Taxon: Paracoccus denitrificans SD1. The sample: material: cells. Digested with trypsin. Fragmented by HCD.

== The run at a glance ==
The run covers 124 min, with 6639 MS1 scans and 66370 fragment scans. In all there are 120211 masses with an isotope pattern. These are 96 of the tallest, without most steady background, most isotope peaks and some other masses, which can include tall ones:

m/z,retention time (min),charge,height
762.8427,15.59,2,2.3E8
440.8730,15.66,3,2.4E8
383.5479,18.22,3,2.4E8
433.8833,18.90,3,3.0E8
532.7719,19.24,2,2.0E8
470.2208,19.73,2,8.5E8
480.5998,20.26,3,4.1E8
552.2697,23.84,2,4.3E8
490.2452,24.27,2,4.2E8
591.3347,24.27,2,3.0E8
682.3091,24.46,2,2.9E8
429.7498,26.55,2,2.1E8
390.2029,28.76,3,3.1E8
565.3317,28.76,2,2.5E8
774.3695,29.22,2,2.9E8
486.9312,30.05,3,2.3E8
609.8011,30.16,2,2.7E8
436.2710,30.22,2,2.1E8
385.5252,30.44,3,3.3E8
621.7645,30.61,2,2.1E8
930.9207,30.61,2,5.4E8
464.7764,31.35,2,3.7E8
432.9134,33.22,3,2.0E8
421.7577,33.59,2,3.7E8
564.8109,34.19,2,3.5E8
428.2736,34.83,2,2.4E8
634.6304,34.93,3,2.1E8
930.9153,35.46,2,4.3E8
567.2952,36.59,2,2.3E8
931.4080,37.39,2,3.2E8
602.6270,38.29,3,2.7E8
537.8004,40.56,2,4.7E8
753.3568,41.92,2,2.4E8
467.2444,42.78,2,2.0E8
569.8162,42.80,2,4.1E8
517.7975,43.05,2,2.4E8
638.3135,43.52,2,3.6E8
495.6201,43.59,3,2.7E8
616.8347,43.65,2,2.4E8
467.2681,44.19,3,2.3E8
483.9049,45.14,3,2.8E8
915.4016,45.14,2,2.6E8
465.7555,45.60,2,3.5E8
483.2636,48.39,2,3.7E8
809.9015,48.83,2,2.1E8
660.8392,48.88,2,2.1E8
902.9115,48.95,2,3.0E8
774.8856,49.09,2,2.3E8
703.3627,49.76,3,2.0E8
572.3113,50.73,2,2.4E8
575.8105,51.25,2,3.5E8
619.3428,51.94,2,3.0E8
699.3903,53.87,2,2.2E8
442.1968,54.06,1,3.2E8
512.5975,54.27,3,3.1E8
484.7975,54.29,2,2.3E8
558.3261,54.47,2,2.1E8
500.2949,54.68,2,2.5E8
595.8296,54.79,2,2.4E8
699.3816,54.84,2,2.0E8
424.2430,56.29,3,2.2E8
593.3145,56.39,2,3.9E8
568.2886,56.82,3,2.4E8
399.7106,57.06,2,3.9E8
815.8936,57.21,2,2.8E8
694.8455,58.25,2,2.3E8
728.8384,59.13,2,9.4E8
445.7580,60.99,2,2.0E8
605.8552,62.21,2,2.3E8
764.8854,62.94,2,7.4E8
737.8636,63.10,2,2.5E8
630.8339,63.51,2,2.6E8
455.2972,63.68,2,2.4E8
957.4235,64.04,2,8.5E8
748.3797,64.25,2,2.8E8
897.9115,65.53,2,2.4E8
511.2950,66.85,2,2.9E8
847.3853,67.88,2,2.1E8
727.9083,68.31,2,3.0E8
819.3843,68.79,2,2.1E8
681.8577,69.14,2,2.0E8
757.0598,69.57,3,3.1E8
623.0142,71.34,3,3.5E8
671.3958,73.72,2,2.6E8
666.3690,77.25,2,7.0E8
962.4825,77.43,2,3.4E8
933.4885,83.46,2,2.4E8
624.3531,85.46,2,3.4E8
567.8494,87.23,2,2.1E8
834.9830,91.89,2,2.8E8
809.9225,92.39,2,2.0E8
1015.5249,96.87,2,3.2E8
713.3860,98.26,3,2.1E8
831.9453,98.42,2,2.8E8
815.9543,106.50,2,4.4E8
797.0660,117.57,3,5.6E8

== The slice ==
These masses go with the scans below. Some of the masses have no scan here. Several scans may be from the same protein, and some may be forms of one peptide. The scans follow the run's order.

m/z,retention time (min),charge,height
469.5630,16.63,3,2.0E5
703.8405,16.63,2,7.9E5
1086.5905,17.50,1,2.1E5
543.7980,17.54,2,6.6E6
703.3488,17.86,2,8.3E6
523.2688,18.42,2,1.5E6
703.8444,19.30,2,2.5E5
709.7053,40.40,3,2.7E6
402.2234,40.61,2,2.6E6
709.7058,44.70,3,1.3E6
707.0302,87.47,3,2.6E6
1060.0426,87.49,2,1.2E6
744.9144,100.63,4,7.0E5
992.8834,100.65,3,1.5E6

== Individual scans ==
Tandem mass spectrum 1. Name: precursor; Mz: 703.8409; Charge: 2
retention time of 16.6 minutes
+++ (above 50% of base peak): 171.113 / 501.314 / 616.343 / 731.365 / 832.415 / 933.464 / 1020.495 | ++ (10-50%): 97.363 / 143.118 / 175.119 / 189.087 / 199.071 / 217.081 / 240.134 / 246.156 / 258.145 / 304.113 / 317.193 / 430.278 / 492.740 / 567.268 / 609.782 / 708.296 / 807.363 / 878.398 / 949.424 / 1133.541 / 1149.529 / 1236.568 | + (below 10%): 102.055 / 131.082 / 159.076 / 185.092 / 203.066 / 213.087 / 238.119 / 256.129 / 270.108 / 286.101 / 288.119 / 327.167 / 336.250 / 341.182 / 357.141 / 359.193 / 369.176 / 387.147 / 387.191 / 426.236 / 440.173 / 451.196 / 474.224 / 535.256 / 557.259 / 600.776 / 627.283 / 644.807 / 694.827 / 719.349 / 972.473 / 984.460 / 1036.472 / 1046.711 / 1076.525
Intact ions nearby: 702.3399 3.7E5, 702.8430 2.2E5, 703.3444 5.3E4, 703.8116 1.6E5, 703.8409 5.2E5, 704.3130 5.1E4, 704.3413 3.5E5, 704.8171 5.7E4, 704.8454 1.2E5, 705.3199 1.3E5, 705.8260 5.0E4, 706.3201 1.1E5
Possible identities:
#1 VASESTTDN(+0.98)AIAAR (high)
Protein: Efflux transporter, RND family, MFP subunit (Pden_1780, A1B2Y3)
Matched peaks: E immonium at 102.055, int(AS-CO) at 131.082, a2 at 143.118, int(AS) at 159.076, b2 at 171.113, y1 at 175.119, int(ST) at 189.087, int(SE-H2O) at 199.071, int(SE) at 217.081, b3-H2O at 240.134, y2 at 246.156, b3 at 258.145, int(ASE-H2O) at 270.108, int(SES-H2O) at 286.101, int(ASE) at 288.119, int(SES) at 304.113, y3 at 317.193, a4 at 359.193, b4-H2O at 369.176, b4 at 387.191, y4 at 430.278, b5 at 474.224, y5 at 501.314, b6-H2O at 557.259, y12-H2O++ at 609.782, y6 at 616.343, y7 at 731.365, y8 at 832.415, y9 at 933.464, y10 at 1020.495, y11 at 1149.529, y12 at 1236.568

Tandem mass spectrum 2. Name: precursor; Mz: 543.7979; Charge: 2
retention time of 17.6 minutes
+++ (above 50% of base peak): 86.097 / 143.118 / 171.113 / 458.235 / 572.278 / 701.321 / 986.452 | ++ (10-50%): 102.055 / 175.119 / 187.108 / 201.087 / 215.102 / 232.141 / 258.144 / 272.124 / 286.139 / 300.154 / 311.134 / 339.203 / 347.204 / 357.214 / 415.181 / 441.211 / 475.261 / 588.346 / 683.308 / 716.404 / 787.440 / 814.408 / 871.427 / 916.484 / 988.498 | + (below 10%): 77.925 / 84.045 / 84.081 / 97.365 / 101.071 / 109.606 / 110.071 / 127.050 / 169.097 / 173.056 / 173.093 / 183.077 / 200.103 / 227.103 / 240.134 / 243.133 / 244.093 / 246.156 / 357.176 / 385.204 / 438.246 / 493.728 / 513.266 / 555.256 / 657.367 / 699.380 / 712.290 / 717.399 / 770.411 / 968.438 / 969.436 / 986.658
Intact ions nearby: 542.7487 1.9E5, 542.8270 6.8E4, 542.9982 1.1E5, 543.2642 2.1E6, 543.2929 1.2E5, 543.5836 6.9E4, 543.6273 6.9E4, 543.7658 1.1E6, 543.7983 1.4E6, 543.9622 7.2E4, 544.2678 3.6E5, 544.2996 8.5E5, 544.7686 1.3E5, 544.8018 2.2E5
Possible identities:
#1 VAEAQLQTAR (high)
Protein: Efflux transporter, RND family, MFP subunit (Pden_1780, A1B2Y3)
Matched peaks: E-H2O immonium at 84.045, L/I immonium at 86.097, Q immonium at 101.071, E immonium at 102.055, a2 at 143.118, b2 at 171.113, int(TA) at 173.093, y1 at 175.119, int(AE-H2O) at 183.077, int(AQ) at 200.103, int(AE) at 201.087, y2 at 246.156, b3 at 300.154, y3 at 347.204, y4-NH3 at 458.235, y4 at 475.261, y5 at 588.346, y6-NH3 at 699.380, y6 at 716.404, y7-NH3 at 770.411, y7 at 787.440, y8 at 916.484
Another precursor seems to contribute: VDGIENPEGR (2+, m/z 543.26): b2 at 215.102, y2 at 232.141, b3 at 272.124, y5 at 572.278, y6 at 701.321, y7 at 814.408, y8 at 871.427, y9 at 986.452

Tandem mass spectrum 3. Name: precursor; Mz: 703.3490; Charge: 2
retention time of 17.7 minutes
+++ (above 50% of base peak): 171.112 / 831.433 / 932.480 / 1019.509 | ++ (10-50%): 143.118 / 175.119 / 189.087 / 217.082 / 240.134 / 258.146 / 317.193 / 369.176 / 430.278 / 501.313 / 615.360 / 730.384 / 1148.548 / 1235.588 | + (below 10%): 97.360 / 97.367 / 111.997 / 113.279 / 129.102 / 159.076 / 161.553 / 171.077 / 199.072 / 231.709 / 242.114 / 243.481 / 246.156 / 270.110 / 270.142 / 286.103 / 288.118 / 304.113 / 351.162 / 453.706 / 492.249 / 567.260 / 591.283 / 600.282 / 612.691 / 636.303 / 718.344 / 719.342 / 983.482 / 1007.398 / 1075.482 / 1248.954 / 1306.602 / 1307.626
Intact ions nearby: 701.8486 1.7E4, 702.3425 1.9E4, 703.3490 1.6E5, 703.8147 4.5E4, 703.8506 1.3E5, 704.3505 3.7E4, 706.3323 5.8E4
Relative to scan 1, this peptide measures about 0.98 Da lighter. The peaks in common include scan 1's b2, b3, y1, y2, y3, y4 and y5. Moved by the same mass: that scan's y6 to 615.360, y7 to 730.384, y8 to 831.433, y9 to 932.480, y10 to 1019.509.
Possible identities:
#1 VASESTTDNAIAAR (high)
Protein: Efflux transporter, RND family, MFP subunit (Pden_1780, A1B2Y3)
Matched peaks: a2 at 143.118, int(AS) at 159.076, int(ST-H2O) at 171.077, b2 at 171.112, y1 at 175.119, int(ST) at 189.087, int(SE-H2O) at 199.072, int(SE) at 217.082, b3-H2O at 240.134, y2 at 246.156, b3 at 258.146, int(ASE-H2O) at 270.110, int(SES-H2O) at 286.103, int(ASE) at 288.118, int(SES) at 304.113, y3 at 317.193, b4-H2O at 369.176, y4 at 430.278, y5 at 501.313, y6 at 615.360, y7 at 730.384, y8 at 831.433, y9 at 932.480, y10 at 1019.509, y11 at 1148.548, y12 at 1235.588

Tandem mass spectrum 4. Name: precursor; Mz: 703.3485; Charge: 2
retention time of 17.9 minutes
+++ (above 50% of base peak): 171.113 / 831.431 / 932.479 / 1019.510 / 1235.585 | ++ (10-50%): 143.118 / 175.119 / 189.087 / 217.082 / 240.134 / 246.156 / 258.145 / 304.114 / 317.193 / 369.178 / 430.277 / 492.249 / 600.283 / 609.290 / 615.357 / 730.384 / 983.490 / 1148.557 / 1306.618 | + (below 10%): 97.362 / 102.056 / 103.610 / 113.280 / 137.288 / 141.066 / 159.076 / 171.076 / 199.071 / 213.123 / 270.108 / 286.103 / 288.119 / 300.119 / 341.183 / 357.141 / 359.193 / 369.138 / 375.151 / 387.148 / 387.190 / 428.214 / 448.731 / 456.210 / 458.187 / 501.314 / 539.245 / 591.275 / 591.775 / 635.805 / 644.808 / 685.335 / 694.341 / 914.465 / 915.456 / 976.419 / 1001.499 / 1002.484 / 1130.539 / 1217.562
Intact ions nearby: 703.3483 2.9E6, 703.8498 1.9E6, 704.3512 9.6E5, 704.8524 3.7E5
Same precursor as scan 3 and at about the same time. The peaks in common include scan 3's y5, y6, y7, y8, y9, y10, y11 and y12.
Possible identities:
#1 VASESTTDNAIAAR (high)
Protein: Efflux transporter, RND family, MFP subunit (Pden_1780, A1B2Y3)
Matched peaks: E immonium at 102.056, int(AS-H2O) at 141.066, a2 at 143.118, int(AS) at 159.076, int(ST-H2O) at 171.076, b2 at 171.113, y1 at 175.119, int(ST) at 189.087, int(SE-H2O) at 199.071, int(SE) at 217.082, b3-H2O at 240.134, y2 at 246.156, b3 at 258.145, int(ASE-H2O) at 270.108, int(SES-H2O) at 286.103, int(ASE) at 288.119, int(SES) at 304.114, y3 at 317.193, a4 at 359.193, b4-H2O at 369.178, int(ASES) at 375.151, b4 at 387.190, y4 at 430.277, b5-H2O at 456.210, y5 at 501.314, y12-H2O++ at 609.290, y6 at 615.357, y13-H2O++ at 644.808, parent-H2O++ at 694.341, y7 at 730.384, y8 at 831.431, y9-H2O at 914.465, y9-NH3 at 915.456, y9 at 932.479, b10 at 976.419, y10-H2O at 1001.499, y10-NH3 at 1002.484, y10 at 1019.510, y11-H2O at 1130.539, y11 at 1148.557, y12 at 1235.585, y13 at 1306.618

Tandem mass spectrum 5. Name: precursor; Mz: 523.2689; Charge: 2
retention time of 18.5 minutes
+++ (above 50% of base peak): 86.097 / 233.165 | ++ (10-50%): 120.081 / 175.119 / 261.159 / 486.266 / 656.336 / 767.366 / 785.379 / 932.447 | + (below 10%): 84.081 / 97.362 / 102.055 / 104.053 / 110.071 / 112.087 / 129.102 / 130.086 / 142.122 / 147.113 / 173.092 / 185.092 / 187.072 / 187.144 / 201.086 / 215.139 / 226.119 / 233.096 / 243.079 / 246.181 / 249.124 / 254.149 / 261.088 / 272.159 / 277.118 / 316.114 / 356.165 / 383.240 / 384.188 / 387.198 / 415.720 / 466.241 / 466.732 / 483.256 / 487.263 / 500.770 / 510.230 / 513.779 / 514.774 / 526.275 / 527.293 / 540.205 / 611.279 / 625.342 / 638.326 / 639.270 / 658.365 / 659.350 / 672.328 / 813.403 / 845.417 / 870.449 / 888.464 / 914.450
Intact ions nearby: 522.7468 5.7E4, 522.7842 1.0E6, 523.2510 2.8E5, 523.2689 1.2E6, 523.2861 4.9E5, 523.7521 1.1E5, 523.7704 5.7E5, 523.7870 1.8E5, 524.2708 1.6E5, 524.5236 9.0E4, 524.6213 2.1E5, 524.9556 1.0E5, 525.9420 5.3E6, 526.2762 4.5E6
Possible identities:
#1 LFEEGSHVK (high)
Protein: Efflux transporter, RND family, MFP subunit (Pden_1780, A1B2Y3)
Matched peaks: K-NH3 immonium at 84.081, L/I immonium at 86.097, E immonium at 102.055, H immonium at 110.071, F immonium at 120.081, y1-H2O at 129.102, y1-NH3 at 130.086, y1 at 147.113, int(EG) at 187.072, a2 at 233.165, y2 at 246.181, int(FE-CO) at 249.124, b2 at 261.159, int(FE) at 277.118, int(EEG) at 316.114, y3 at 383.240, y7-H2O++ at 384.188, y5 at 527.293, y6-H2O at 638.326, y6 at 656.336, y7-H2O at 767.366, y7 at 785.379, y8 at 932.447

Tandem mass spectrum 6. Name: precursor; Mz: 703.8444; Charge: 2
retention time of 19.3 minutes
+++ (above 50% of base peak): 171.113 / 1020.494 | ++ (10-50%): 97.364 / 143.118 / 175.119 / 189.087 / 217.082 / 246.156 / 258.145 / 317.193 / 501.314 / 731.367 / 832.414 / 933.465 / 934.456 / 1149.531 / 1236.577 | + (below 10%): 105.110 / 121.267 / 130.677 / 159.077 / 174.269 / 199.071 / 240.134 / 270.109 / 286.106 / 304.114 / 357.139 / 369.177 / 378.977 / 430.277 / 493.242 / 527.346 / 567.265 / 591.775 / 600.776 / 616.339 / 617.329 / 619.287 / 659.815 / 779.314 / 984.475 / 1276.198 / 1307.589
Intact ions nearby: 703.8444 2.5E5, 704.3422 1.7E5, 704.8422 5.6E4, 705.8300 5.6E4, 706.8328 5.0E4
Same precursor as scan 1, but 3 min later. Recurring here: scan 1's y5, y6, y7, y8, y9, y10, y11 and y12.
Possible identities:
#1 VASESTTDN(+0.98)AIAAR (high)
Protein: Efflux transporter, RND family, MFP subunit (Pden_1780, A1B2Y3)
Matched peaks: a2 at 143.118, int(AS) at 159.077, b2 at 171.113, y1 at 175.119, int(ST) at 189.087, int(SE-H2O) at 199.071, int(SE) at 217.082, b3-H2O at 240.134, y2 at 246.156, b3 at 258.145, int(SES) at 304.114, y3 at 317.193, b4-H2O at 369.177, y4 at 430.277, y5 at 501.314, y6 at 616.339, y7 at 731.367, y8 at 832.414, y9 at 933.465, y10 at 1020.494, y11 at 1149.531, y12 at 1236.577

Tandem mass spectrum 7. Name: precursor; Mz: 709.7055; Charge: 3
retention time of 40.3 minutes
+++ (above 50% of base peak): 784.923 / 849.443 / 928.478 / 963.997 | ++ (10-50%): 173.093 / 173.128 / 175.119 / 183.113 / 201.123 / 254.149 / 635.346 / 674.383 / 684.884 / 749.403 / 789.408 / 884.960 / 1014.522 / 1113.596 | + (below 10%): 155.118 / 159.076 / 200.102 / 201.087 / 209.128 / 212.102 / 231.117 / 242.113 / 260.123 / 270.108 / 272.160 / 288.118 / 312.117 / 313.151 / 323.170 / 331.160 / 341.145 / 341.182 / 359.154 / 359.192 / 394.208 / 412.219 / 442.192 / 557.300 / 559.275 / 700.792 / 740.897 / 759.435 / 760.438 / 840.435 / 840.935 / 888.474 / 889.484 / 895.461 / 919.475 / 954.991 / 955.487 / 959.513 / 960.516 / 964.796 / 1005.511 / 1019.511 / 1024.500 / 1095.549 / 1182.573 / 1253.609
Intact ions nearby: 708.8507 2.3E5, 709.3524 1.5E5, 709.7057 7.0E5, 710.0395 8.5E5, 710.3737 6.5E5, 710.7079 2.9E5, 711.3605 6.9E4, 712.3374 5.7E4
Possible identities:
#1 VTASAEAEVRPQVN(+0.98)GIVTER (high)
Protein: Efflux transporter, RND family, MFP subunit (Pden_1780, A1B2Y3)
Matched peaks: int(AS) at 159.076, int(TA) at 173.093, a2 at 173.128, y1 at 175.119, b2-H2O at 183.113, int(AE) at 201.087, b2 at 201.123, int(TAS-H2O) at 242.113, b3-H2O at 254.149, int(TAS) at 260.123, int(SAE-H2O) at 270.108, b3 at 272.160, int(SAE) at 288.118, int(TASA) at 331.160, b4-H2O at 341.182, int(ASAE) at 359.154, b4 at 359.192, b5-H2O at 412.219, y10++ at 557.300, b6 at 559.275, y11++ at 635.346, y6 at 674.383, y12++ at 684.884, y13-NH3++ at 740.897, y13++ at 749.403, y14++ at 784.923, y7 at 789.408, y15-H2O++ at 840.435, y15-NH3++ at 840.935, y15++ at 849.443, y16++ at 884.960, y8 at 888.474, y17-H2O++ at 919.475, y17++ at 928.478, y18-H2O++ at 954.991, y18-NH3++ at 955.487, y18++ at 963.997, y19-H2O++ at 1005.511, b10 at 1014.522, y10 at 1113.596

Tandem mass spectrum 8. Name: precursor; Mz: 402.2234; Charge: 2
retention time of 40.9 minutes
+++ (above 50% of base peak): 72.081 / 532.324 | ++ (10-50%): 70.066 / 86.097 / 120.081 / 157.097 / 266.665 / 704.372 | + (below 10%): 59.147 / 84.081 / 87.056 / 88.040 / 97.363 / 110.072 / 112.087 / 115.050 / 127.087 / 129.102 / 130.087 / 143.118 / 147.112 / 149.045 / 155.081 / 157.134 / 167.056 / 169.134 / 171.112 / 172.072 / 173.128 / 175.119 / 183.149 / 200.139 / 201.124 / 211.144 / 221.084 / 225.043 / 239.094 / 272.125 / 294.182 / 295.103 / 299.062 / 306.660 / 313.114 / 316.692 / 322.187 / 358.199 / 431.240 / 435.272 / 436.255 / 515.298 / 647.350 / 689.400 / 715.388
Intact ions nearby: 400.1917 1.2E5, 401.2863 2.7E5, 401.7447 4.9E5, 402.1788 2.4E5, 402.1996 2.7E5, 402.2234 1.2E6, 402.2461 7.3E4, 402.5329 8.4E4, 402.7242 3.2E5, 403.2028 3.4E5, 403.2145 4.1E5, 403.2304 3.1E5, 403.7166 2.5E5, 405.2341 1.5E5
Possible identities:
#1 VGDPLFR (high)
Protein: Efflux transporter, RND family, MFP subunit (Pden_1780, A1B2Y3)
Matched peaks: P immonium at 70.066, V immonium at 72.081, L/I immonium at 86.097, D immonium at 88.040, R-NH3 immonium at 112.087, F immonium at 120.081, a2 at 129.102, b2 at 157.097, y1 at 175.119, int(PL-CO) at 183.149, int(PL) at 211.144, y4++ at 266.665, b3 at 272.125, y2 at 322.187, y3 at 435.272, y4-NH3 at 515.298, y4 at 532.324, y5 at 647.350, y6 at 704.372

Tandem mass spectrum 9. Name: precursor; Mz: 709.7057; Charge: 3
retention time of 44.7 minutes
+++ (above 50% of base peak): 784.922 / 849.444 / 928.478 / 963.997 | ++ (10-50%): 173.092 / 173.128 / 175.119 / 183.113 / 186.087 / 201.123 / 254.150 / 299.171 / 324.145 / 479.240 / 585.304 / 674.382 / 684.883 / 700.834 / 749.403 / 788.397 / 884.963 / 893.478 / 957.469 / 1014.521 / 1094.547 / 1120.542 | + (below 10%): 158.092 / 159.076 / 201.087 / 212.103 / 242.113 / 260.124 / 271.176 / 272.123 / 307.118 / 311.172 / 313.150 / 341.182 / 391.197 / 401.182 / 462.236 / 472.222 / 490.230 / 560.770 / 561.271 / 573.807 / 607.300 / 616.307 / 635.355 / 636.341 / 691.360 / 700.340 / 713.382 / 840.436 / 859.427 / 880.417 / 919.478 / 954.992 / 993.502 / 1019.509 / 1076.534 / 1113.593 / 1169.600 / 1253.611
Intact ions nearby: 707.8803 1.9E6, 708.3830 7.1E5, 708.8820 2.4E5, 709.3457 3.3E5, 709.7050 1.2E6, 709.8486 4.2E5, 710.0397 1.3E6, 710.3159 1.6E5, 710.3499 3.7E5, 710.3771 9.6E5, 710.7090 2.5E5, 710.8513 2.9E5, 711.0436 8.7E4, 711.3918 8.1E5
Same precursor as scan 7, but 4 min later. The peaks in common include that scan's y11++, y12++, y13++, y14++, y15++, y16++, y17++ and y18++.
Possible identities:
#1 VTASAEAEVRPQVN(+0.98)GIVTER (high)
Protein: Efflux transporter, RND family, MFP subunit (Pden_1780, A1B2Y3)
Matched peaks: y1-NH3 at 158.092, int(AS) at 159.076, int(TA) at 173.092, a2 at 173.128, y1 at 175.119, b2-H2O at 183.113, int(AE) at 201.087, b2 at 201.123, int(TAS-H2O) at 242.113, b3-H2O at 254.150, int(TAS) at 260.124, int(AEA) at 272.123, b4-H2O at 341.182, y11++ at 635.355, y6 at 674.382, y12++ at 684.883, y13++ at 749.403, y14++ at 784.922, y15-H2O++ at 840.436, y15++ at 849.444, y16++ at 884.963, y17-H2O++ at 919.478, y17++ at 928.478, y18-H2O++ at 954.992, y18++ at 963.997, b10 at 1014.521, b11-NH3 at 1094.547, y10 at 1113.593

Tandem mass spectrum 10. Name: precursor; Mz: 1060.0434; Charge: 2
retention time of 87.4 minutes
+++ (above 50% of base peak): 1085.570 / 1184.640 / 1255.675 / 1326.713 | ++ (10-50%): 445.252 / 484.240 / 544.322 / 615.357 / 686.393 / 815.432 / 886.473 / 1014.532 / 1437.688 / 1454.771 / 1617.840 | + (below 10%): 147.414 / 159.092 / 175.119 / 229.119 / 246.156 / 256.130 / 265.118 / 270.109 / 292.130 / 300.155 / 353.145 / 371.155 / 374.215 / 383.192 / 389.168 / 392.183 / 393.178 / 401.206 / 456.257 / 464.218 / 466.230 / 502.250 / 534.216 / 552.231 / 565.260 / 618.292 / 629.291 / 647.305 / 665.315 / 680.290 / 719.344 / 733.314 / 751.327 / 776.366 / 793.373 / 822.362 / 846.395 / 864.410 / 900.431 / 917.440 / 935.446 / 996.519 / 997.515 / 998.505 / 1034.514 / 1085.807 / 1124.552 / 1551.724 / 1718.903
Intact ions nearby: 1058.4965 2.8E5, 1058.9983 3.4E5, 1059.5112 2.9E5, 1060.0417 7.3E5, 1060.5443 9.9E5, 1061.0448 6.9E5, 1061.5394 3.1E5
Possible identities:
#1 IDATTYQAAVAQAEAAVAQAR (high)
Protein: Efflux transporter, RND family, MFP subunit (Pden_1780, A1B2Y3)
Matched peaks: y1 at 175.119, b2 at 229.119, y2 at 246.156, int(TY) at 265.118, int(YQ) at 292.130, b3 at 300.155, y3 at 374.215, b4-H2O at 383.192, int(DATT) at 389.168, int(TYQ) at 393.178, b4 at 401.206, y4 at 445.252, int(TYQA) at 464.218, b5-H2O at 484.240, b5 at 502.250, y5 at 544.322, y6 at 615.357, b6-H2O at 647.305, b6 at 665.315, y7 at 686.393, b7 at 793.373, y8 at 815.432, b8-H2O at 846.395, b8 at 864.410, y9 at 886.473, b9-H2O at 917.440, b9 at 935.446, y10-H2O at 996.519, y10-NH3 at 997.515, y10 at 1014.532, b10 at 1034.514, y11 at 1085.570, y12 at 1184.640, y13 at 1255.675, y14 at 1326.713, y15 at 1454.771, y16 at 1617.840

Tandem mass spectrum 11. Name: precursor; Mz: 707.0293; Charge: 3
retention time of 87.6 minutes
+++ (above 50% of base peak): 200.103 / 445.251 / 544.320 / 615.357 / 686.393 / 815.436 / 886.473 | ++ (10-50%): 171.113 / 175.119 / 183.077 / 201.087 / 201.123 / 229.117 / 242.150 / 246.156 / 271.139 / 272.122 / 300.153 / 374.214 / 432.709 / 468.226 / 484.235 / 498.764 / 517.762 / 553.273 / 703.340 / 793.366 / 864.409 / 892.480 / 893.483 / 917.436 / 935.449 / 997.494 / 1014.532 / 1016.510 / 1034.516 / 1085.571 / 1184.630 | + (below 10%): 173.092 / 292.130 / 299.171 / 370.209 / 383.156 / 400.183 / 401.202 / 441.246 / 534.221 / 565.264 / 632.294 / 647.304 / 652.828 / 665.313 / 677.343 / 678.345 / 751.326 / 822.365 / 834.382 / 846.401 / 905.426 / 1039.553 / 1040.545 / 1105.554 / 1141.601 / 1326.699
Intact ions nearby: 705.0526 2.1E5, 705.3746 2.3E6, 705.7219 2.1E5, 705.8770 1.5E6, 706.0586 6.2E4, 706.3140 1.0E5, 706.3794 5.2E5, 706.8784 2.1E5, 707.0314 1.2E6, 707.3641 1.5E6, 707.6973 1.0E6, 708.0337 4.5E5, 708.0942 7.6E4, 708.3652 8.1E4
Same neutral mass as scan 10, in a different charge state and at about the same time. The peaks in common include that scan's y6, y7, y8, y9, y10, y11, y12 and y14.
Possible identities:
#1 IDATTYQAAVAQAEAAVAQAR (high)
Protein: Efflux transporter, RND family, MFP subunit (Pden_1780, A1B2Y3)
Matched peaks: int(AV) at 171.113, int(AT) at 173.092, y1 at 175.119, int(AE-H2O) at 183.077, int(QA) at 200.103, int(AE) at 201.087, a2 at 201.123, b2 at 229.117, int(AAV) at 242.150, y2 at 246.156, int(QAA) at 271.139, int(AEA) at 272.122, int(YQ) at 292.130, int(VAQ) at 299.171, b3 at 300.153, int(QAAV) at 370.209, y3 at 374.214, int(AQAE) at 400.183, b4 at 401.202, y4 at 445.251, b5-H2O at 484.235, y10-H2O++ at 498.764, y5 at 544.320, y6 at 615.357, b6-H2O at 647.304, b6 at 665.313, y7 at 686.393, b7 at 793.366, y8 at 815.436, b8-H2O at 846.401, b8 at 864.409, y9 at 886.473, b9-H2O at 917.436, b9 at 935.449, y10 at 1014.532, b10-H2O at 1016.510, b10 at 1034.516, y11 at 1085.571, b11 at 1105.554, y12 at 1184.630, y14 at 1326.699

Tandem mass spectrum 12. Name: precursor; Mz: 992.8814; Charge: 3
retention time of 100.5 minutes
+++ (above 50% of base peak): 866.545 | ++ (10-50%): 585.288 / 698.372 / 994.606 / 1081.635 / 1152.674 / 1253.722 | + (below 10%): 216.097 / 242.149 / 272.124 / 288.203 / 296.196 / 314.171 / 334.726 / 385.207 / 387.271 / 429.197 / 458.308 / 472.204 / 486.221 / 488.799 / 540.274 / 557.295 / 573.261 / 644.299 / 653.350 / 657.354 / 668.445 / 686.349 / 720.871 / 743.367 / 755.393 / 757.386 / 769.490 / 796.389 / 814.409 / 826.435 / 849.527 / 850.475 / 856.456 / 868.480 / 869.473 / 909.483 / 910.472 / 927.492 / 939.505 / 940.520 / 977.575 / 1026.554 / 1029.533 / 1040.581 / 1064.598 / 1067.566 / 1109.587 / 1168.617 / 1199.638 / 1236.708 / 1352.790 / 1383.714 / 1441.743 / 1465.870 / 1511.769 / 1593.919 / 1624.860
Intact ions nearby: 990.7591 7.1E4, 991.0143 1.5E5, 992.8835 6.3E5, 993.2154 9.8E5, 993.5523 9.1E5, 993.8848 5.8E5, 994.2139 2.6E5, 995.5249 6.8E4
Possible identities:
#1 AELDGVIGLAQTSQGALVTASQPTPLAVIR (high)
Protein: Efflux transporter, RND family, MFP subunit (Pden_1780, A1B2Y3)
Matched peaks: int(SQ) at 216.097, int(GLA) at 242.149, int(DGV) at 272.124, y2 at 288.203, b3 at 314.171, y6++ at 334.726, int(LDGV) at 385.207, y3 at 387.271, b4 at 429.197, y4 at 458.308, b5 at 486.221, y9-H2O++ at 488.799, a6 at 557.295, b6 at 585.288, y6 at 668.445, b7 at 698.372, b8 at 755.393, y7 at 769.490, y8 at 866.545, b9 at 868.480, y9-NH3 at 977.575, y9 at 994.606, b11 at 1067.566, y10 at 1081.635, y11 at 1152.674, b12 at 1168.617, y12 at 1253.722, y13 at 1352.790, b14 at 1383.714, y14 at 1465.870, b16 at 1511.769, y16 at 1593.919, b17 at 1624.860

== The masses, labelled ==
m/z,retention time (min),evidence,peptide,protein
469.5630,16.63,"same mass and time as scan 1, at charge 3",VASESTTDN(+0.98)AIAAR,"Efflux transporter, RND family, MFP subunit (A1B2Y3)"
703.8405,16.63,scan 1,VASESTTDN(+0.98)AIAAR,"Efflux transporter, RND family, MFP subunit (A1B2Y3)"
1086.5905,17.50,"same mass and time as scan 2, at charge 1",VAEAQLQTAR,"Efflux transporter, RND family, MFP subunit (A1B2Y3)"
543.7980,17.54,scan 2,VAEAQLQTAR,"Efflux transporter, RND family, MFP subunit (A1B2Y3)"
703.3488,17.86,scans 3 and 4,VASESTTDNAIAAR,"Efflux transporter, RND family, MFP subunit (A1B2Y3)"
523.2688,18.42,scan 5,LFEEGSHVK,"Efflux transporter, RND family, MFP subunit (A1B2Y3)"
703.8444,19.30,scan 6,VASESTTDN(+0.98)AIAAR,"Efflux transporter, RND family, MFP subunit (A1B2Y3)"
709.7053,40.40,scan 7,VTASAEAEVRPQVN(+0.98)GIVTER,"Efflux transporter, RND family, MFP subunit (A1B2Y3)"
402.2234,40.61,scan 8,VGDPLFR,"Efflux transporter, RND family, MFP subunit (A1B2Y3)"
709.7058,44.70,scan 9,VTASAEAEVRPQVN(+0.98)GIVTER,"Efflux transporter, RND family, MFP subunit (A1B2Y3)"
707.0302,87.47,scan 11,IDATTYQAAVAQAEAAVAQAR,"Efflux transporter, RND family, MFP subunit (A1B2Y3)"
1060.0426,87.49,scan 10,IDATTYQAAVAQAEAAVAQAR,"Efflux transporter, RND family, MFP subunit (A1B2Y3)"
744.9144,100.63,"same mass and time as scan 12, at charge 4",AELDGVIGLAQTSQGALVTASQPTPLAVIR,"Efflux transporter, RND family, MFP subunit (A1B2Y3)"
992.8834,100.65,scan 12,AELDGVIGLAQTSQGALVTASQPTPLAVIR,"Efflux transporter, RND family, MFP subunit (A1B2Y3)"

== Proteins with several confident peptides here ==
- Scans 1, 2, 3, 4, 5, 6, 7, 8, 9, 10, 11 and 12: 7 peptides of Efflux transporter, RND family, MFP subunit (Pden_1780, A1B2Y3). These scans cover residues 58-114, 135-148, 157-166 and 176-205 of its 451 residues.